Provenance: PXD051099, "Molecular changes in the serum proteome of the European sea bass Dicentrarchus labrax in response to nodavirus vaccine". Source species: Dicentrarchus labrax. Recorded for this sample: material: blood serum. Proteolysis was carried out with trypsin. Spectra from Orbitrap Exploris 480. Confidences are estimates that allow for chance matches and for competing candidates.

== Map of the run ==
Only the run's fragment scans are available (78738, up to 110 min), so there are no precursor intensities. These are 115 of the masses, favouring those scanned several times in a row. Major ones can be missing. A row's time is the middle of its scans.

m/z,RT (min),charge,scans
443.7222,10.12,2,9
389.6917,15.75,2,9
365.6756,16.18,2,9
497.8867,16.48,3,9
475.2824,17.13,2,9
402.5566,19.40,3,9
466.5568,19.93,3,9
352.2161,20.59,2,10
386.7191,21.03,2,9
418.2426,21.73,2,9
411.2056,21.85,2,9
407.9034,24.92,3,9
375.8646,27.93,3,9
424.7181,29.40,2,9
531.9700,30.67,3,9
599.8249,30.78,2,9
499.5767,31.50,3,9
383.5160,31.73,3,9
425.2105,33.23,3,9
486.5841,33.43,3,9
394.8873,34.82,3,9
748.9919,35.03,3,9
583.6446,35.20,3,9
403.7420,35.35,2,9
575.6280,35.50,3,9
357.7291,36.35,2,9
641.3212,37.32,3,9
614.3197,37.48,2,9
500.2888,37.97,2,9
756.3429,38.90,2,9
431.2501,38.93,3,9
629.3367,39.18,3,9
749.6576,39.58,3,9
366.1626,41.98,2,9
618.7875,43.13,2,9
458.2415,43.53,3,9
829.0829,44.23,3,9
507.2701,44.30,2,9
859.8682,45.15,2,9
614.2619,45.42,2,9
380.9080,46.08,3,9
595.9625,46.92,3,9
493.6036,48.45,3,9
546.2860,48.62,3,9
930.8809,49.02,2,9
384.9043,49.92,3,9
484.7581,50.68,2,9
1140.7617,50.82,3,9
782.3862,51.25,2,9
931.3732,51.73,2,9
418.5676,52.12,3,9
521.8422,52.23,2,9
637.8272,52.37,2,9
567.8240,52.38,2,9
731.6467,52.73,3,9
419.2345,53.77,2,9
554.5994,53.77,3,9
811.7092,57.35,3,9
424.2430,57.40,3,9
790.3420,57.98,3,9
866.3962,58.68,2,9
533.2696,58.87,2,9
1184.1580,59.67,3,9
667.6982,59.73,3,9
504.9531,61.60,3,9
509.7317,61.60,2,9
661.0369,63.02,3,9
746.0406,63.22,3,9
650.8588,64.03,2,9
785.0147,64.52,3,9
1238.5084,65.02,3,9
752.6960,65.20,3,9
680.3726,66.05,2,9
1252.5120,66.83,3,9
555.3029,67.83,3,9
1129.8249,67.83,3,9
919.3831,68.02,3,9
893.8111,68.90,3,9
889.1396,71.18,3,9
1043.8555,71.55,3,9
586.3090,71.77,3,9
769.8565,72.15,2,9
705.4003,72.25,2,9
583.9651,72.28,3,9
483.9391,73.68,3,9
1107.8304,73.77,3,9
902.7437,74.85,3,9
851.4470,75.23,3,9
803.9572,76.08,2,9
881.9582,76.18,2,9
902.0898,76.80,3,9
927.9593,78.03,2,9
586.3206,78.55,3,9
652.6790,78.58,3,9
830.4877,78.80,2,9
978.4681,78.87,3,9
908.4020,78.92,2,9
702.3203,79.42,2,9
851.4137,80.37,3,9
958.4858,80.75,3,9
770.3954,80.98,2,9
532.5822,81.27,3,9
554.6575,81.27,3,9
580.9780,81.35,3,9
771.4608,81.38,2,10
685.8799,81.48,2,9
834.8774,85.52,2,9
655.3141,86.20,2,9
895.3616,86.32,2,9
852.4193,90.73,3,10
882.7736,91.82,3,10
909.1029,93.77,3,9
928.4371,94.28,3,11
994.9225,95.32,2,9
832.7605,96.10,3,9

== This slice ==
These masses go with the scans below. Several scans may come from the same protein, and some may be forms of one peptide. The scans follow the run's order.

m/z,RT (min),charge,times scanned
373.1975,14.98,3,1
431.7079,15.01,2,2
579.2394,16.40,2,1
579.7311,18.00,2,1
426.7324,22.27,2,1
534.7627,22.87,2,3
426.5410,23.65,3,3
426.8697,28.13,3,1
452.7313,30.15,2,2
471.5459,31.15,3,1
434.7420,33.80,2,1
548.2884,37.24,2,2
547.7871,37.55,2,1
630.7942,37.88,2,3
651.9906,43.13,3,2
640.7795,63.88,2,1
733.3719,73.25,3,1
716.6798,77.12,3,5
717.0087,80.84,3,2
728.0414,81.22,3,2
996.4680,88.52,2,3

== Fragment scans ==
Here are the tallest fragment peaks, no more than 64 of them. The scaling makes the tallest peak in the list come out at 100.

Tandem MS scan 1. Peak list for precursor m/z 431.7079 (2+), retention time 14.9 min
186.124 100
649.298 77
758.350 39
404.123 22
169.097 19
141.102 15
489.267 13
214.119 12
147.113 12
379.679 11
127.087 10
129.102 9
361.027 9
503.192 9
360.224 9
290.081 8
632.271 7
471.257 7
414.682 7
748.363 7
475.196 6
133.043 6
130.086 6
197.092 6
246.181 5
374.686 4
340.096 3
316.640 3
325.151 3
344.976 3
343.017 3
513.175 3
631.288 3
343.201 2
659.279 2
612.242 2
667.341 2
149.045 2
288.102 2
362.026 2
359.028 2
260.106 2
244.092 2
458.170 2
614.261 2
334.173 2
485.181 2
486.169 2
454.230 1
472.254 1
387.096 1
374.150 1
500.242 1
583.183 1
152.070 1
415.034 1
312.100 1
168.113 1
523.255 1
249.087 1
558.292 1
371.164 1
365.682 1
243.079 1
Peptide call: NVC(cam)ENVK (confidence 0.99)
From: trypsin (A0A8C4DH66)
Fragment annotation: 186.124 is a2; 649.298 is y5; 404.123 is internal C(cam)EN; 489.267 is y4; 214.119 is b2; 147.113 is y1; 129.102 is y1-H2O; 503.192 is b4; 360.224 is y3; 290.081 is internal C(cam)E; 632.271 is y5-NH3; 471.257 is y4-H2O; 748.363 is y6; 475.196 is a4; 133.043 is Imm-C(cam); 130.086 is y1-NH3; 197.092 is b2-NH3; 246.181 is y2; 374.686 is y6^2; 316.640 is y5-NH3^2; 325.151 is y5^2; 631.288 is y5-H2O; 343.201 is y3-NH3; 260.106 is internal VC(cam); 244.092 is internal EN; 485.181 is b4-H2O; 486.169 is b4-NH3; 374.150 is b3; 365.682 is y6-H2O^2

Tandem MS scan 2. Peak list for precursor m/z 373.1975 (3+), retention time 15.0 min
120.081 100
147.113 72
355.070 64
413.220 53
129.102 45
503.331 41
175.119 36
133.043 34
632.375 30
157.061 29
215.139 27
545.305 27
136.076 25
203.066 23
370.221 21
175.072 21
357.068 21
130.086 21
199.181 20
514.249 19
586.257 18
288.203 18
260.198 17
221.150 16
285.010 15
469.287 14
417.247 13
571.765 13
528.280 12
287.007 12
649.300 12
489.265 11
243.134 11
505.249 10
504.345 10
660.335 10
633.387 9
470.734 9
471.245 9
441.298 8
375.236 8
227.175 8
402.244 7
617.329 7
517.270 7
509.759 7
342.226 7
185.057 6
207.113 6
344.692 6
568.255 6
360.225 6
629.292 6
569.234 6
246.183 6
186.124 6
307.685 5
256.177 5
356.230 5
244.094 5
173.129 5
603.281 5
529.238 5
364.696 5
Against scan 1, the neutral mass is about 255.17 Da heavier. The peaks in common include scan 1's y1, y2, y3, y4 and y5. Shifted by that mass: scan 1's b2 to 469.287 (b4 here).
Peptide call: VRNVC(cam)ENVK (confidence 0.99)
From: trypsin (A0A8C4DH66)
Fragment annotation: 120.081 is b2-NH3^2; 147.113 is y1; 129.102 is y1-H2O; 133.043 is Imm-C(cam); 370.221 is b3; 130.086 is y1-NH3; 469.287 is b4; 649.300 is y5; 489.265 is y4; 509.759 is y8^2; 342.226 is a3; 360.225 is y3; 246.183 is y2; 256.177 is b2

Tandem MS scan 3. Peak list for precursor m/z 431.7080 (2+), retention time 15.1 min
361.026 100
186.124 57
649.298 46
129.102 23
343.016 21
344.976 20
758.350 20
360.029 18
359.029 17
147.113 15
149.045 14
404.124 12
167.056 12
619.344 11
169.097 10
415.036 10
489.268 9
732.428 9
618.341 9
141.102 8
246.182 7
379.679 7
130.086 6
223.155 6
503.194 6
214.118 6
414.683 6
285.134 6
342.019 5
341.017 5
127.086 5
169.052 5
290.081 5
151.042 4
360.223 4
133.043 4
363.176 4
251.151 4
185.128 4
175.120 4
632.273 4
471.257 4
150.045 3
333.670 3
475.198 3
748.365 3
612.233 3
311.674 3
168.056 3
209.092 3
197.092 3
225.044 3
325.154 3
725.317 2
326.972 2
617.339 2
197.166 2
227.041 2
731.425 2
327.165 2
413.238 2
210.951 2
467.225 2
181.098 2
The same precursor as scan 1 and at about the same time. Recurring here: scan 1's b4, y1, y2, y3, y4, y5, y5^2 and y6.
Peptide call: NVC(cam)ENVK (confidence 0.99)
From: trypsin (A0A8C4DH66)
Fragment annotation: 186.124 is a2; 649.298 is y5; 129.102 is y1-H2O; 147.113 is y1; 404.124 is internal C(cam)EN; 489.268 is y4; 246.182 is y2; 130.086 is y1-NH3; 503.194 is b4; 214.118 is b2; 360.223 is y3; 133.043 is Imm-C(cam); 632.273 is y5-NH3; 471.257 is y4-H2O; 475.198 is a4; 748.365 is y6; 197.092 is b2-NH3; 325.154 is y5^2

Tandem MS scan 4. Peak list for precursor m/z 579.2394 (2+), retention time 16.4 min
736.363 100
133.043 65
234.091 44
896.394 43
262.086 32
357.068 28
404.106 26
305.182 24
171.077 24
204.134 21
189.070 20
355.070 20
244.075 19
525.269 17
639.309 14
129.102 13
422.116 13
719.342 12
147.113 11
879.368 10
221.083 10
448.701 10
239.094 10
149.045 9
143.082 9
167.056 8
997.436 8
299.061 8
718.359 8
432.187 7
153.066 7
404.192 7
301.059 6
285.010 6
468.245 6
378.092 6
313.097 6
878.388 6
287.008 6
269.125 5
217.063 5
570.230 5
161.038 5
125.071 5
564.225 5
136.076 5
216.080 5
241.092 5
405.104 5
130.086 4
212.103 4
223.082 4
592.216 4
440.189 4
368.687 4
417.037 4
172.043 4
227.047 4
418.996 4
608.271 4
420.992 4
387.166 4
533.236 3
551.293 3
Peptide call: C(cam)TC(cam)PNGYTGK (confidence 0.99)
From: a variant or close relative of trypsin (A0A8C4DH66)
Fragment annotation: 736.363 is y7; 133.043 is a1; 234.091 is a2; 896.394 is y8; 262.086 is b2; 404.106 is b3-H2O; 305.182 is y3; 204.134 is y2; 244.075 is b2-H2O; 525.269 is y5; 639.309 is y6; 129.102 is y1-H2O; 422.116 is b3; 719.342 is y7-NH3; 147.113 is y1; 879.368 is y8-NH3; 448.701 is y8^2; 997.436 is y9; 718.359 is y7-H2O; 432.187 is internal PNGY; 468.245 is y4; 878.388 is y8-H2O; 269.125 is internal PNG; 570.230 is precursor-H2O^2; 136.076 is Imm-Y; 130.086 is y1-NH3; 212.103 is internal PN; 440.189 is y8-NH3^2; 368.687 is y7^2; 533.236 is internal PNGYT

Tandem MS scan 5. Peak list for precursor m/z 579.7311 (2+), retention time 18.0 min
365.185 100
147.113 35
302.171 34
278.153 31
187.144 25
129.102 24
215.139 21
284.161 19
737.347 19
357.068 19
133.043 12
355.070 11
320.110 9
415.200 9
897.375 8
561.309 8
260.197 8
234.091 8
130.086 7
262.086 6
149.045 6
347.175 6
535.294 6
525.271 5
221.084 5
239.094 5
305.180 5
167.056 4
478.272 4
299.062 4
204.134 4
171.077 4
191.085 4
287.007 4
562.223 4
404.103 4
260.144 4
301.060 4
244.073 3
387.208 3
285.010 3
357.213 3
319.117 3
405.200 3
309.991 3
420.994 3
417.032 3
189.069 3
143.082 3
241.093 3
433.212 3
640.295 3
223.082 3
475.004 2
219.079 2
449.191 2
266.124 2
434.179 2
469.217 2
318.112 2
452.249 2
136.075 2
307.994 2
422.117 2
Compared with scan 4, the neutral mass is about 0.98 Da heavier. Recurring here: scan 4's b2, b3, y1, y2, y3 and y5. Shifted by that mass, divided by the ion's charge: that scan's y6 to 640.295, y7 to 737.347, y8 to 897.375, y8^2 to 449.191.
Peptide call: C(cam)TC(cam)PN(deam)GYTGK (confidence 0.99)
From: a variant or close relative of trypsin (A0A8C4DH66)
Fragment annotation: 147.113 is y1; 129.102 is y1-H2O; 737.347 is y7; 133.043 is a1; 897.375 is y8; 234.091 is a2; 130.086 is y1-NH3; 262.086 is b2; 525.271 is y5; 305.180 is y3; 204.134 is y2; 404.103 is b3-H2O; 244.073 is b2-H2O; 640.295 is y6; 449.191 is y8^2; 136.075 is Imm-Y; 422.117 is b3

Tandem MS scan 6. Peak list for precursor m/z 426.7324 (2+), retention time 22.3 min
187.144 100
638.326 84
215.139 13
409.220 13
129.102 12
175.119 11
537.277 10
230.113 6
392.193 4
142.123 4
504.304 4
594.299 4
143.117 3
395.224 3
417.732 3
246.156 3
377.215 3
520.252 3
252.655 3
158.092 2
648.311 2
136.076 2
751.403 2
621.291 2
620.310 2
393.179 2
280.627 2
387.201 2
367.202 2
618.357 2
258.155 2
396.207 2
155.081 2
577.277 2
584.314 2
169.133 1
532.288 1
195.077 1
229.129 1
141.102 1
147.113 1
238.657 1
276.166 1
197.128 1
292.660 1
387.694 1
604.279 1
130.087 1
Peptide call: TITQYAR (confidence 0.99)
From: Alpha-1,4 glucan phosphorylase (A0A8C4DXV1)
Fragment annotation: 187.144 is a2; 638.326 is y5; 215.139 is b2; 409.220 is y3; 175.119 is y1; 537.277 is y4; 230.113 is internal TQ; 392.193 is y3-NH3; 246.156 is y2; 520.252 is y4-NH3; 158.092 is y1-NH3; 136.076 is Imm-Y; 751.403 is y6; 620.310 is y5-H2O; 393.179 is internal TQY; 367.202 is y6-H2O^2; 229.129 is y2-NH3; 197.128 is b2-H2O

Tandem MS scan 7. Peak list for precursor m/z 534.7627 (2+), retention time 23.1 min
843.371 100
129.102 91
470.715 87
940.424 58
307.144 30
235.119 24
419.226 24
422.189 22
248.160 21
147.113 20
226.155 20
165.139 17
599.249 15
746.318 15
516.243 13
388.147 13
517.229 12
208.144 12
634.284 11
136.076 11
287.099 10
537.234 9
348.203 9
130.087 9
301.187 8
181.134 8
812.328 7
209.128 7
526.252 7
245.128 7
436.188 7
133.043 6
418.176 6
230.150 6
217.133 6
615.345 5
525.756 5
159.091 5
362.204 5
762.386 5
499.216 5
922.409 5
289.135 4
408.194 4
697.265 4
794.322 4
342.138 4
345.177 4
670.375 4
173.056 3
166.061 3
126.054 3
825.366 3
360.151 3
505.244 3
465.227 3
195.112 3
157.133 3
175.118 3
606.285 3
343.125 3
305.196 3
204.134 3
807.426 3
Peptide call: KPPFYEC(cam)K (confidence 0.99)
From: trypsin (A0A8C4DH66)
Fragment annotation: 843.371 is y6; 129.102 is y1-H2O; 470.715 is y7^2; 940.424 is y7; 307.144 is y2; 422.189 is y6^2; 147.113 is y1; 226.155 is b2; 599.249 is y4; 746.318 is y5; 208.144 is b2-H2O; 634.284 is internal PPFYE; 136.076 is Imm-Y; 537.234 is internal PFYE; 130.087 is y1-NH3; 209.128 is b2-NH3; 526.252 is precursor-NH3^2; 245.128 is internal PF; 436.188 is y3; 133.043 is Imm-C(cam); 418.176 is y3-H2O; 217.133 is internal PF-CO; 525.756 is precursor-H2O^2; 762.386 is b6; 922.409 is b7; 289.135 is y2-H2O; 408.194 is internal PFY; 697.265 is internal PFYEC(cam); 794.322 is internal PPFYEC(cam); 825.366 is y6-H2O; 505.244 is internal PPFY; 195.112 is internal PP; 305.196 is b3-H2O

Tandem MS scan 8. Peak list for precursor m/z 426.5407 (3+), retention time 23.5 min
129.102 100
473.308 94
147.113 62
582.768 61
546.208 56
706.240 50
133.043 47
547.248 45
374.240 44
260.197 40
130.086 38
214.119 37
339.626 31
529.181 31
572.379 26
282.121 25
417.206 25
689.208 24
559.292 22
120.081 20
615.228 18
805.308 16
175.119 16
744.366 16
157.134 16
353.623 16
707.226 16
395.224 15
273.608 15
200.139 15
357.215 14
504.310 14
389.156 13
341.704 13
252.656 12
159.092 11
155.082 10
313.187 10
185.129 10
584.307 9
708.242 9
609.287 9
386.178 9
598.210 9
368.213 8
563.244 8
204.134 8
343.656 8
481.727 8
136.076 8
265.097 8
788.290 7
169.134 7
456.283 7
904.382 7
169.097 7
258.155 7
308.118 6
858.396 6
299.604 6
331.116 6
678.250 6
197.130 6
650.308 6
Peptide call: C(cam)GRGDC(cam)VVNLK (confidence 0.99)
From: trypsin (A0A8C4DH66)
Fragment annotation: 129.102 is y1-H2O; 473.308 is y4; 147.113 is y1; 546.208 is b5; 706.240 is b6; 133.043 is a1; 374.240 is y3; 260.197 is y2; 130.086 is y1-NH3; 214.119 is internal VN; 529.181 is b5-NH3; 572.379 is y5; 689.208 is b6-NH3; 559.292 is y10^2; 805.308 is b7; 353.623 is b6^2; 273.608 is b5^2; 357.215 is y3-NH3; 313.187 is internal VVN; 386.178 is internal GRGD; 265.097 is b5-NH3^2; 456.283 is y4-NH3; 904.382 is b8

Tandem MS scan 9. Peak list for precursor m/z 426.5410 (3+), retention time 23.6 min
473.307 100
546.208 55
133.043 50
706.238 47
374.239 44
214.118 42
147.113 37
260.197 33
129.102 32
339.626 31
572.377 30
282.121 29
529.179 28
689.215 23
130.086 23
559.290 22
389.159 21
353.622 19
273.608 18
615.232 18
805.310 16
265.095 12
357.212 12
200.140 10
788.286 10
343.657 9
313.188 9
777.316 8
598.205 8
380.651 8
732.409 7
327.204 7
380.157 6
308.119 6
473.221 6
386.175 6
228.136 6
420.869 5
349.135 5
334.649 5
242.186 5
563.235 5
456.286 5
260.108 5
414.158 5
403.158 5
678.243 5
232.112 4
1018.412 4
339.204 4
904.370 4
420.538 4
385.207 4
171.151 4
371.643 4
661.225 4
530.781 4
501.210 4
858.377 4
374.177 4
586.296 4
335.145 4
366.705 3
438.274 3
Same precursor as scan 8 and at about the same time. The peaks in common include that scan's b7, b8, y1, y2, y3, y4, y5 and y10^2.
Peptide call: C(cam)GRGDC(cam)VVNLK (confidence 0.99)
From: trypsin (A0A8C4DH66)
Fragment annotation: 473.307 is y4; 546.208 is b5; 133.043 is a1; 706.238 is b6; 374.239 is y3; 214.118 is internal VN; 147.113 is y1; 260.197 is y2; 129.102 is y1-H2O; 572.377 is y5; 529.179 is b5-NH3; 689.215 is b6-NH3; 130.086 is y1-NH3; 559.290 is y10^2; 353.622 is b6^2; 273.608 is b5^2; 805.310 is b7; 265.095 is b5-NH3^2; 357.212 is y3-NH3; 200.140 is internal NL-CO; 788.286 is b7-NH3; 313.188 is internal VVN; 777.316 is a7; 732.409 is y6; 327.204 is internal VNL; 386.175 is internal GRGD; 228.136 is internal NL; 420.869 is precursor-NH3^3; 242.186 is y2-H2O; 456.286 is y4-NH3; 260.108 is internal C(cam)V; 414.158 is b4-NH3; 403.158 is b7^2; 678.243 is a6; 232.112 is internal C(cam)V-CO; 1018.412 is b9; 904.370 is b8; 420.538 is precursor-H2O^3; 530.781 is y9^2; 366.705 is y6^2

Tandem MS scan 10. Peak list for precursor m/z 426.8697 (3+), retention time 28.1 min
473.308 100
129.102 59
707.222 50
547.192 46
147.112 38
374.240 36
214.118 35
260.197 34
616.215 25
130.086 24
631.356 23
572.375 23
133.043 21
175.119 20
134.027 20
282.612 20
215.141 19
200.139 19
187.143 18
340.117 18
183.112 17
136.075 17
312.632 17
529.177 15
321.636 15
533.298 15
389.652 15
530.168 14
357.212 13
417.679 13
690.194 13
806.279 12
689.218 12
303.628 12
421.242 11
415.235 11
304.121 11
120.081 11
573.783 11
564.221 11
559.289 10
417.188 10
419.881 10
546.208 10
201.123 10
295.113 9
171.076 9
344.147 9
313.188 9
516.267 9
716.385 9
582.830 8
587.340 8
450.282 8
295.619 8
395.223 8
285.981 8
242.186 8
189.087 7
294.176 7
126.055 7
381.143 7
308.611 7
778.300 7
Peptide call: no confident match

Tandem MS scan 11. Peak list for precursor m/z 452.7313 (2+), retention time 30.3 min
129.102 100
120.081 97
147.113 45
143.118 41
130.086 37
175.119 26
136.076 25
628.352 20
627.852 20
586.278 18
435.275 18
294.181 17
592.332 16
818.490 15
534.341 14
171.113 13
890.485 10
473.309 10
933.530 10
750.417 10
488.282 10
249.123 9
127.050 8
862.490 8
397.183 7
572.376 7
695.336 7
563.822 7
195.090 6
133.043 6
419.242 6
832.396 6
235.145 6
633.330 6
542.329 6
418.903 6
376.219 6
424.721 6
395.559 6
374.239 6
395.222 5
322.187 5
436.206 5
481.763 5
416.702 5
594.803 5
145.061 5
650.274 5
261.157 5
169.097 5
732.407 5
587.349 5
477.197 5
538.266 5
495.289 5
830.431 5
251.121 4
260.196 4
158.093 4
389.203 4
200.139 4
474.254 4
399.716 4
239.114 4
Against scan 8, the neutral mass is about 373.15 Da lighter. Shared peaks include that scan's y1, y2, y3, y4 and y5.
Peptide call: GDC(cam)VVNLK (confidence 0.90)
From: trypsin (A0A8C4DH66)
Fragment annotation: 129.102 is y1-H2O; 147.113 is y1; 130.086 is y1-NH3; 473.309 is y4; 572.376 is y5; 133.043 is Imm-C(cam); 374.239 is y3; 145.061 is a2; 732.407 is y6; 260.196 is y2

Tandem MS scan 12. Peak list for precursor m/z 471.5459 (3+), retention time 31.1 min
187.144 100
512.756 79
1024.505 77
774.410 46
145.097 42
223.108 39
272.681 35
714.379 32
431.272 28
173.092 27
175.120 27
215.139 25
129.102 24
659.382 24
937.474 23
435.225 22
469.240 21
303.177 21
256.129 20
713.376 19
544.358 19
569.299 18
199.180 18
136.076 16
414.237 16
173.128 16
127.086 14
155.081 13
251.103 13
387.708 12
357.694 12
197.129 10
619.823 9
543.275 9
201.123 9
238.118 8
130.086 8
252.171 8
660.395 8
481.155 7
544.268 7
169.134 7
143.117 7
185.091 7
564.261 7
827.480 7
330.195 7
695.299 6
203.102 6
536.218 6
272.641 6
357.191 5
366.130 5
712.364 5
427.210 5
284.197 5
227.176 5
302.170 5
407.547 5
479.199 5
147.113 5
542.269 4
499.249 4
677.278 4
Peptide call: EIVNMMMHHDR (confidence 0.90)
From: Alpha-1,4 glucan phosphorylase (A0A8C4DXV1)
Fragment annotation: 175.120 is y1; 215.139 is a2; 564.261 is y4; 695.299 is y5; 536.218 is y8^2; 427.210 is y3; 479.199 is y7^2
Probable co-eluting peptide: ATTISYDDIKQR [z=3] - 173.092 is b2; 303.177 is y2; 431.272 is y3; 544.358 is y4; 659.382 is y5; 774.410 is y6; 937.474 is y7; 1024.505 is y8

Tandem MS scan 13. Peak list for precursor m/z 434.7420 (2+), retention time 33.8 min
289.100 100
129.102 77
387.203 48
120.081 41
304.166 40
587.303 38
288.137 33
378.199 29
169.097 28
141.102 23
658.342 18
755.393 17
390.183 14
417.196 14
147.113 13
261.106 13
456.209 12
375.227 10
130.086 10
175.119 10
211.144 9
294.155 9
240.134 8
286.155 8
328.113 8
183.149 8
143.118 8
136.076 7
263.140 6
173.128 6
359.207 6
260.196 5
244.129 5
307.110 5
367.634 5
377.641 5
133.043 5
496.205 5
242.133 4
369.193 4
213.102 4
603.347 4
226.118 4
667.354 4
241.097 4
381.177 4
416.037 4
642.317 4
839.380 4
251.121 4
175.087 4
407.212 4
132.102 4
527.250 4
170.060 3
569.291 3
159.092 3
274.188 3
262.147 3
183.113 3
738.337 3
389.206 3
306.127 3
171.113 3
Peptide call: IPAPDDKI (confidence 0.99)
From: Alpha-1,4 glucan phosphorylase (A0A8C4DXV1)
Fragment annotation: 587.303 is y5; 378.199 is y7^2; 658.342 is y6; 755.393 is y7; 375.227 is y3; 211.144 is b2; 294.155 is y5^2; 183.149 is a2; 260.196 is y2; 369.193 is b7^2; 132.102 is y1; 569.291 is y5-H2O

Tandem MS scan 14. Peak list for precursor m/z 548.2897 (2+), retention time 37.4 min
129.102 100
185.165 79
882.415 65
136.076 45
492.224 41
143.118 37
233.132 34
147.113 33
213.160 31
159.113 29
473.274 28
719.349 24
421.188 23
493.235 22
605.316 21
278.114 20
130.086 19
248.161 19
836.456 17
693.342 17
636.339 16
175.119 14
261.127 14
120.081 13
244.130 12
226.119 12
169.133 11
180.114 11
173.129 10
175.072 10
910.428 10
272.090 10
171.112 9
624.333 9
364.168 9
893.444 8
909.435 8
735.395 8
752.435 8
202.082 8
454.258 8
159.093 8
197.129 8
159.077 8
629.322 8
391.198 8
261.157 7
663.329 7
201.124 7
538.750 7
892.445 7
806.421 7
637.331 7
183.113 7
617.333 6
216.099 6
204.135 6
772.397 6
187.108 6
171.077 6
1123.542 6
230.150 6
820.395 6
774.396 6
Peptide call: VIYNIAGC(cam)GK as its M+1 isotope (confidence 0.99)
From: Alpha-1,4 glucan phosphorylase (A0A8C4DXV1)
Fragment annotation: 129.102 is y1-H2O; 185.165 is a2; 882.415 is y8; 136.076 is Imm-Y; 492.224 is y5; 147.113 is y1; 213.160 is b2; 719.349 is y7; 421.188 is y4; 605.316 is y6; 130.086 is y1-NH3; 364.168 is y3; 391.198 is internal IYN; 204.135 is y2; 187.108 is y2-NH3

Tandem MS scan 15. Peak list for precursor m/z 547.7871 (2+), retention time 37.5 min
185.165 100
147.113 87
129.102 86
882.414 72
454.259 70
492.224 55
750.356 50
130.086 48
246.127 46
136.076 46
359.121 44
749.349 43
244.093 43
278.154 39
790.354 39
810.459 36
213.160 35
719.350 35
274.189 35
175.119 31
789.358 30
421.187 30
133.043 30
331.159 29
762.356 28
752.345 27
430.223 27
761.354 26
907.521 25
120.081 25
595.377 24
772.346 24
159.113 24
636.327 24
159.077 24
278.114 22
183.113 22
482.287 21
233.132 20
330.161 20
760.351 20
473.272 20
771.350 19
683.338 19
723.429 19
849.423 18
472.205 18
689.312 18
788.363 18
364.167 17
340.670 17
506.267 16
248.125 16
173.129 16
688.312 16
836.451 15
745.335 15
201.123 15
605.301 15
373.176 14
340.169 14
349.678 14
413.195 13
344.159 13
Peptide call: VIYNIAGC(cam)GK (confidence 0.99)
From: Alpha-1,4 glucan phosphorylase (A0A8C4DXV1)
Fragment annotation: 185.165 is a2; 147.113 is y1; 129.102 is y1-H2O; 882.414 is y8; 492.224 is y5; 130.086 is y1-NH3; 136.076 is Imm-Y; 213.160 is b2; 719.350 is y7; 421.187 is y4; 133.043 is Imm-C(cam); 364.167 is y3

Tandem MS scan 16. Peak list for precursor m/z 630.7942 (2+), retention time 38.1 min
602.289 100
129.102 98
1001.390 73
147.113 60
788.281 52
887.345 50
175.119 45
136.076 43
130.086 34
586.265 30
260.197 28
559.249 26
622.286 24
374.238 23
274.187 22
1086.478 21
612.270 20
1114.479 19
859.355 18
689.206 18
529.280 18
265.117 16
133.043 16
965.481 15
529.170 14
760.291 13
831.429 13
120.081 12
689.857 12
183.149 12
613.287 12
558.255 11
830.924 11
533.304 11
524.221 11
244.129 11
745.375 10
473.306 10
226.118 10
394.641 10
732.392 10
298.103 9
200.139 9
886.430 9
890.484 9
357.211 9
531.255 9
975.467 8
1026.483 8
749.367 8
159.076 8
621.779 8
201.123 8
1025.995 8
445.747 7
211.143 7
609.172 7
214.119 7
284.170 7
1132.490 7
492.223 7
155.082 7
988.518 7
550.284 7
Compared with scan 8, the neutral mass is about 17.03 Da lighter. Recurring here: scan 8's y1, y2, y3 and y4. Moved by the same mass: scan 8's b6 to 689.206, b7 to 788.281, b8 to 887.345.
Peptide call: C(pyrocam)GRGDC(cam)VVNLK (confidence 0.70)
From: trypsin (A0A8C4DH66), if the peptide is right
Fragment annotation: 129.102 is y1-H2O; 1001.390 is b9; 147.113 is y1; 788.281 is b7; 887.345 is b8; 130.086 is y1-NH3; 260.197 is y2; 622.286 is precursor-NH3^2; 374.238 is y3; 1086.478 is a10; 1114.479 is b10; 859.355 is a8; 689.206 is b6; 133.043 is Imm-C(cam); 473.306 is y4; 394.641 is b7^2; 886.430 is y8-H2O; 357.211 is y3-NH3; 621.779 is precursor-H2O^2; 550.284 is y10-H2O^2

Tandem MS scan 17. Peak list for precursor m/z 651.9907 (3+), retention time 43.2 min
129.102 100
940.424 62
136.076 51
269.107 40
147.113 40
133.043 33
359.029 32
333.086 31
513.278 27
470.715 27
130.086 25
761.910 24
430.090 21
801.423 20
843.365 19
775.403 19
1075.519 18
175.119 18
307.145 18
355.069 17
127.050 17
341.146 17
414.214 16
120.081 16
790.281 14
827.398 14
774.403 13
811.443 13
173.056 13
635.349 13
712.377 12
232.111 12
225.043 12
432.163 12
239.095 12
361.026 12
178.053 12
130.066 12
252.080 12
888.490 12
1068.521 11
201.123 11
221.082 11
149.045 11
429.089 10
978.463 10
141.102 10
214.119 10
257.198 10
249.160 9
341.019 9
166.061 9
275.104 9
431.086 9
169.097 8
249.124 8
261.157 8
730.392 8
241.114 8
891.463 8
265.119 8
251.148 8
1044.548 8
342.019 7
Relative to scan 7, the neutral mass is about 885.44 Da heavier. Shared peaks include scan 7's y1, y2, y6, y7 and y7^2.
Peptide call: GDC(cam)VVNLKKPPFYEC(cam)K (confidence 0.99)
From: trypsin (A0A8C4DH66)
Fragment annotation: 129.102 is y1-H2O; 940.424 is y7; 136.076 is Imm-Y; 147.113 is y1; 133.043 is Imm-C(cam); 333.086 is b3; 470.715 is y7^2; 130.086 is y1-NH3; 761.910 is y12^2; 843.365 is y6; 307.145 is y2; 120.081 is Imm-F; 811.443 is y13^2; 173.056 is b2; 712.377 is y11^2; 1068.521 is y8; 891.463 is y14^2

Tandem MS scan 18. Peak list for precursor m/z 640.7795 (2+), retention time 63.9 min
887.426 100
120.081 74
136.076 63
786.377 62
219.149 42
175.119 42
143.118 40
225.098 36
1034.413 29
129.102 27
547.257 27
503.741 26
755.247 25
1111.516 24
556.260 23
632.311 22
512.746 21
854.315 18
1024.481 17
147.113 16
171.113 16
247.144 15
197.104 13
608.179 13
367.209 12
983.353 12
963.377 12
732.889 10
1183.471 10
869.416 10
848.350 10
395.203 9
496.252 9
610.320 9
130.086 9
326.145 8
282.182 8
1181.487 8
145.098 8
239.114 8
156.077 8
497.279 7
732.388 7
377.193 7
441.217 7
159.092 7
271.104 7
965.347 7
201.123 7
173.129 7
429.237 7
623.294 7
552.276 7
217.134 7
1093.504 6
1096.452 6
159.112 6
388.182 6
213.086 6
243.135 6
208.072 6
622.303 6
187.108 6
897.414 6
Peptide call: VFADYEDYMK (confidence 0.99)
From: Alpha-1,4 glucan phosphorylase (A0A8C4DXV1)
Fragment annotation: 120.081 is Imm-F; 136.076 is Imm-Y; 219.149 is a2; 1034.413 is y8; 129.102 is y1-H2O; 147.113 is y1; 247.144 is b2; 963.377 is y7; 848.350 is y6; 130.086 is y1-NH3; 1181.487 is y9; 441.217 is y3

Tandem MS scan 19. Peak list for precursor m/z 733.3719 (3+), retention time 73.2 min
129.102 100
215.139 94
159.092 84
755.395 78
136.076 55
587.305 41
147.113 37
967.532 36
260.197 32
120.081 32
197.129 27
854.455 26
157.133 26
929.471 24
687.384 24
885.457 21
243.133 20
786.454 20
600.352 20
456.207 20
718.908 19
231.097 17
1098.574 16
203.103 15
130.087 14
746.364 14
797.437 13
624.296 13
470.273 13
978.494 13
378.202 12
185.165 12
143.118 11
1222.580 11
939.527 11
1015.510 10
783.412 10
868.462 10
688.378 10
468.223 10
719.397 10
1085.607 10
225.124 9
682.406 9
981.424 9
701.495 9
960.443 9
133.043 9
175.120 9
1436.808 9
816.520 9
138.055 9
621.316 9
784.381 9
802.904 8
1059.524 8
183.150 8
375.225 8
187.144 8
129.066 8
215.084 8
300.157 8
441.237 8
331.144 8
Relative to scan 13, the neutral mass is about 1329.62 Da heavier. Recurring here: scan 13's y2, y3, y5, y7 and y7^2.
Peptide call: EIWGM(ox)EPTLEKIPAPDDKI (confidence 0.99)
From: Alpha-1,4 glucan phosphorylase (A0A8C4DXV1)
Fragment annotation: 215.139 is a2; 159.092 is Imm-W; 755.395 is y7; 587.305 is y5; 260.197 is y2; 885.457 is y16^2; 243.133 is b2; 456.207 is internal PDDK; 718.908 is y13^2; 624.296 is internal PAPDDK; 978.494 is y17^2; 378.202 is y7^2; 468.223 is b4-H2O; 225.124 is b2-H2O; 1436.808 is y13; 375.225 is y3; 441.237 is internal EPTL

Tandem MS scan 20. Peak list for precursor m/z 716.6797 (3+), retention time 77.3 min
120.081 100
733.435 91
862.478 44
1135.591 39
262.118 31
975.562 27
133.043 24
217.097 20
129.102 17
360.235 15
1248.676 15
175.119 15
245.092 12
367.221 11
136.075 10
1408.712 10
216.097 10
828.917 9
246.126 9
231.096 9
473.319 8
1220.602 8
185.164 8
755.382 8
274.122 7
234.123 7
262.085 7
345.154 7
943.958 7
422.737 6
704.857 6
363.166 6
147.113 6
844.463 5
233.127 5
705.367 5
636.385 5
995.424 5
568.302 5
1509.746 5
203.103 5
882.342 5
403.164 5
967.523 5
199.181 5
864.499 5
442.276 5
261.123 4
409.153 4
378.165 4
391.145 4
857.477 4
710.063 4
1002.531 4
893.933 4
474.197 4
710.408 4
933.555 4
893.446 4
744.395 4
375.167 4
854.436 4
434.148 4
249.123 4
Peptide call: FNTEFTC(cam)LC(cam)IEPYIGKR (confidence 0.99)
From: trypsin (A0A8C4DH66)
Fragment annotation: 120.081 is Imm-F; 733.435 is y6; 862.478 is y7; 1135.591 is y9; 262.118 is b2; 975.562 is y8; 133.043 is Imm-C(cam); 360.235 is y3; 1248.676 is y10; 175.119 is y1; 245.092 is b2-NH3; 367.221 is y6^2; 136.075 is Imm-Y; 1408.712 is y11; 216.097 is internal NT; 828.917 is y13^2; 246.126 is internal C(cam)L-CO; 231.096 is internal TE; 473.319 is y4; 755.382 is y12^2; 274.122 is internal C(cam)L; 234.123 is a2; 262.085 is internal TC(cam); 345.154 is b3-H2O; 943.958 is y15^2; 422.737 is y7-H2O^2; 704.857 is y11^2; 363.166 is b3; 844.463 is y7-H2O; 233.127 is internal PY-CO; 636.385 is y5; 995.424 is b8-H2O; 568.302 is y9^2; 1509.746 is y12; 203.103 is internal TE-CO; 882.342 is b7-H2O; 403.164 is internal C(cam)IE; 261.123 is internal PY; 409.153 is internal FTC(cam); 378.165 is internal TEF; 391.145 is internal FTC(cam)-H2O; 474.197 is b4-H2O; 375.167 is internal TC(cam)L; 249.123 is internal FT

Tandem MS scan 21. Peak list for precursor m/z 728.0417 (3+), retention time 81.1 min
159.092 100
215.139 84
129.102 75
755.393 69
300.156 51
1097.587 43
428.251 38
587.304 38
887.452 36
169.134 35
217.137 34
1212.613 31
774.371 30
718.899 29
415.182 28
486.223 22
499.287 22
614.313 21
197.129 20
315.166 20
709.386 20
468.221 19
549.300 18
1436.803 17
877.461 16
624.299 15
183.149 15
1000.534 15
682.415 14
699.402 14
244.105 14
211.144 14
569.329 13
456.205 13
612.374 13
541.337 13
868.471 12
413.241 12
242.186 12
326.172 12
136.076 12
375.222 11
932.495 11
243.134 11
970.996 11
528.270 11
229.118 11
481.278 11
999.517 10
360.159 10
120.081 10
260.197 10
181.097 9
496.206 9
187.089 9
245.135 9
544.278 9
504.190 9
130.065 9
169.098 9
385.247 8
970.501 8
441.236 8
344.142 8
Relative to scan 19, the neutral mass is about 15.99 Da lighter. Shared peaks include scan 19's b2, y2, y3, y5, y7, y13 and y13^2. Shifted by that mass, divided by the ion's charge: scan 19's y16^2 to 877.461, y17^2 to 970.501.
Peptide call: EIWGMEPTLEKIPAPDDKI (confidence 0.90)
From: Alpha-1,4 glucan phosphorylase (A0A8C4DXV1)
Fragment annotation: 159.092 is Imm-W; 215.139 is a2; 755.393 is y7; 587.304 is y5; 718.899 is y13^2; 468.221 is b4-H2O; 1436.803 is y13; 877.461 is y16^2; 624.299 is internal PAPDDK; 682.415 is internal PTLEKI; 569.329 is internal PTLEK; 456.205 is internal PDDK; 868.471 is y8; 242.186 is y2-H2O; 375.222 is y3; 243.134 is b2; 970.996 is y17^2 isotope; 260.197 is y2; 496.206 is internal PAPDD; 504.190 is internal WGME; 970.501 is y17^2; 441.236 is internal EPTL

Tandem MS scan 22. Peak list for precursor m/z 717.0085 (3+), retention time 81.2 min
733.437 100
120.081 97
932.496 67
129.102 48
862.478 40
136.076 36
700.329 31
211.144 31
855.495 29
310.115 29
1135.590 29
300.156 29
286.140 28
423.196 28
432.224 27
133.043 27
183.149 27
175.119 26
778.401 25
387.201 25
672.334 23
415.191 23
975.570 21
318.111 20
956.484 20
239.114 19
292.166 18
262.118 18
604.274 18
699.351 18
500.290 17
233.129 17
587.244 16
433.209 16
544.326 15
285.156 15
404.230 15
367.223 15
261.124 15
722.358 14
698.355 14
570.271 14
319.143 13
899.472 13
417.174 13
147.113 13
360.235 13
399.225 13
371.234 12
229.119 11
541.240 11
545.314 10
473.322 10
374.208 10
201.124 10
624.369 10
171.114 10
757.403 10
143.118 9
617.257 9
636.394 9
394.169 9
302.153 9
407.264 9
Against scan 20, this peptide measures about 0.99 Da heavier. Recurring here: that scan's y3, y4, y5, y6, y6^2, y7, y8 and y9.
Peptide call: FN(deam)TEFTC(cam)LC(cam)IEPYIGKR (confidence 0.55)
From: trypsin (A0A8C4DH66), if the peptide is right
Fragment annotation: 733.437 is y6; 120.081 is Imm-F; 862.478 is y7; 136.076 is Imm-Y; 1135.590 is y9; 133.043 is Imm-C(cam); 175.119 is y1; 975.570 is y8; 367.223 is y6^2; 360.235 is y3; 473.322 is y4; 374.208 is internal PYI; 636.394 is y5

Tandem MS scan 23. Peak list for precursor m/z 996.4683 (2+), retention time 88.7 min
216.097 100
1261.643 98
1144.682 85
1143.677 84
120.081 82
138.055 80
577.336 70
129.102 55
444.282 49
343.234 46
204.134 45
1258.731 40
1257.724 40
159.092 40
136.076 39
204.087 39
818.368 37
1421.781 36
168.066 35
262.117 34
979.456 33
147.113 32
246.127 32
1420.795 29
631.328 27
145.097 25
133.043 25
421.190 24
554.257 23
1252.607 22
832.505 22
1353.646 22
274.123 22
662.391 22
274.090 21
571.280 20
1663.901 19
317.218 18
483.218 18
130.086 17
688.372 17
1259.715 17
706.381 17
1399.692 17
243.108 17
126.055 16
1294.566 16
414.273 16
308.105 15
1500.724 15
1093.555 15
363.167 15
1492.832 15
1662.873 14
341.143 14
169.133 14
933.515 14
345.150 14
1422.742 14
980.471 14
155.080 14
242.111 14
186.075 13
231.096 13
Against scan 20, the neutral mass is about 156.10 Da lighter. The peaks in common include that scan's b2 and b3. Shifted by that mass: scan 20's y3 to 204.134 (y2 here), y4 to 317.218 (y3 here), y6 to 577.336 (y5 here), y7 to 706.381 (y6 here), y11 to 1252.607 (y10 here).
Peptide call: FNTEFTC(cam)LC(cam)IEPYIGK (confidence 0.99)
From: trypsin (A0A8C4DH66)
Fragment annotation: 120.081 is Imm-F; 577.336 is y5; 129.102 is y1-H2O; 204.134 is y2; 136.076 is Imm-Y; 262.117 is b2; 147.113 is y1; 133.043 is Imm-C(cam); 1252.607 is y10; 1353.646 is y11; 317.218 is y3; 130.086 is y1-NH3; 688.372 is y6-H2O; 706.381 is y6; 1500.724 is y12; 363.167 is b3
Probable co-eluting peptide: TNIGNAYNPLTGIFTAPVK [z=2] - 216.097 is b2; 343.234 is y3; 414.273 is y4; 571.280 is b6; 662.391 is y6; 1143.677 is y11; 1257.724 is y12

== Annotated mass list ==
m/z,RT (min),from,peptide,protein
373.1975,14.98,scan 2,VRNVC(cam)ENVK,trypsin (A0A8C4DH66)
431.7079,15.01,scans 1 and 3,NVC(cam)ENVK,trypsin (A0A8C4DH66)
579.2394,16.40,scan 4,C(cam)TC(cam)PNGYTGK,a variant or close relative of trypsin (A0A8C4DH66)
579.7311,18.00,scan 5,C(cam)TC(cam)PN(deam)GYTGK,a variant or close relative of trypsin (A0A8C4DH66)
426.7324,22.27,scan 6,TITQYAR,"Alpha-1,4 glucan phosphorylase (A0A8C4DXV1)"
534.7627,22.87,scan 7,KPPFYEC(cam)K,trypsin (A0A8C4DH66)
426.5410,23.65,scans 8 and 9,C(cam)GRGDC(cam)VVNLK,trypsin (A0A8C4DH66)
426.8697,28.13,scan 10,unlabelled,-
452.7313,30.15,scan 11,GDC(cam)VVNLK,trypsin (A0A8C4DH66)
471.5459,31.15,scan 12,EIVNMMMHHDR,"Alpha-1,4 glucan phosphorylase (A0A8C4DXV1)"
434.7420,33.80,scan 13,IPAPDDKI,"Alpha-1,4 glucan phosphorylase (A0A8C4DXV1)"
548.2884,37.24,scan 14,VIYNIAGC(cam)GK as its M+1 isotope,"Alpha-1,4 glucan phosphorylase (A0A8C4DXV1)"
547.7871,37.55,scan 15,VIYNIAGC(cam)GK,"Alpha-1,4 glucan phosphorylase (A0A8C4DXV1)"
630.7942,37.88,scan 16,C(pyrocam)GRGDC(cam)VVNLK (uncertain),"trypsin (A0A8C4DH66), if the peptide is right"
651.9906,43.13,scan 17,GDC(cam)VVNLKKPPFYEC(cam)K,trypsin (A0A8C4DH66)
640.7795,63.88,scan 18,VFADYEDYMK,"Alpha-1,4 glucan phosphorylase (A0A8C4DXV1)"
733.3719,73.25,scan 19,EIWGM(ox)EPTLEKIPAPDDKI,"Alpha-1,4 glucan phosphorylase (A0A8C4DXV1)"
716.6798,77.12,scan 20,FNTEFTC(cam)LC(cam)IEPYIGKR,trypsin (A0A8C4DH66)
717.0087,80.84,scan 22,FN(deam)TEFTC(cam)LC(cam)IEPYIGKR (uncertain),"trypsin (A0A8C4DH66), if the peptide is right"
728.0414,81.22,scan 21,EIWGMEPTLEKIPAPDDKI,"Alpha-1,4 glucan phosphorylase (A0A8C4DXV1)"
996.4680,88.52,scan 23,FNTEFTC(cam)LC(cam)IEPYIGK,trypsin (A0A8C4DH66)

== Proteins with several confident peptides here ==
- Scans 1, 2, 3, 4, 5, 7, 8, 9, 11, 17, 20 and 23: 9 peptides of trypsin (A0A8C4DH66) or of its close relatives. Scans 16 and 22 may belong here too.
- Scans 6, 12, 13, 14, 15, 18, 19 and 21: 6 peptides of Alpha-1,4 glucan phosphorylase (A0A8C4DXV1). These scans cover residues 765-775, 778-787, 806-815 and 821-846 of its 846 residues.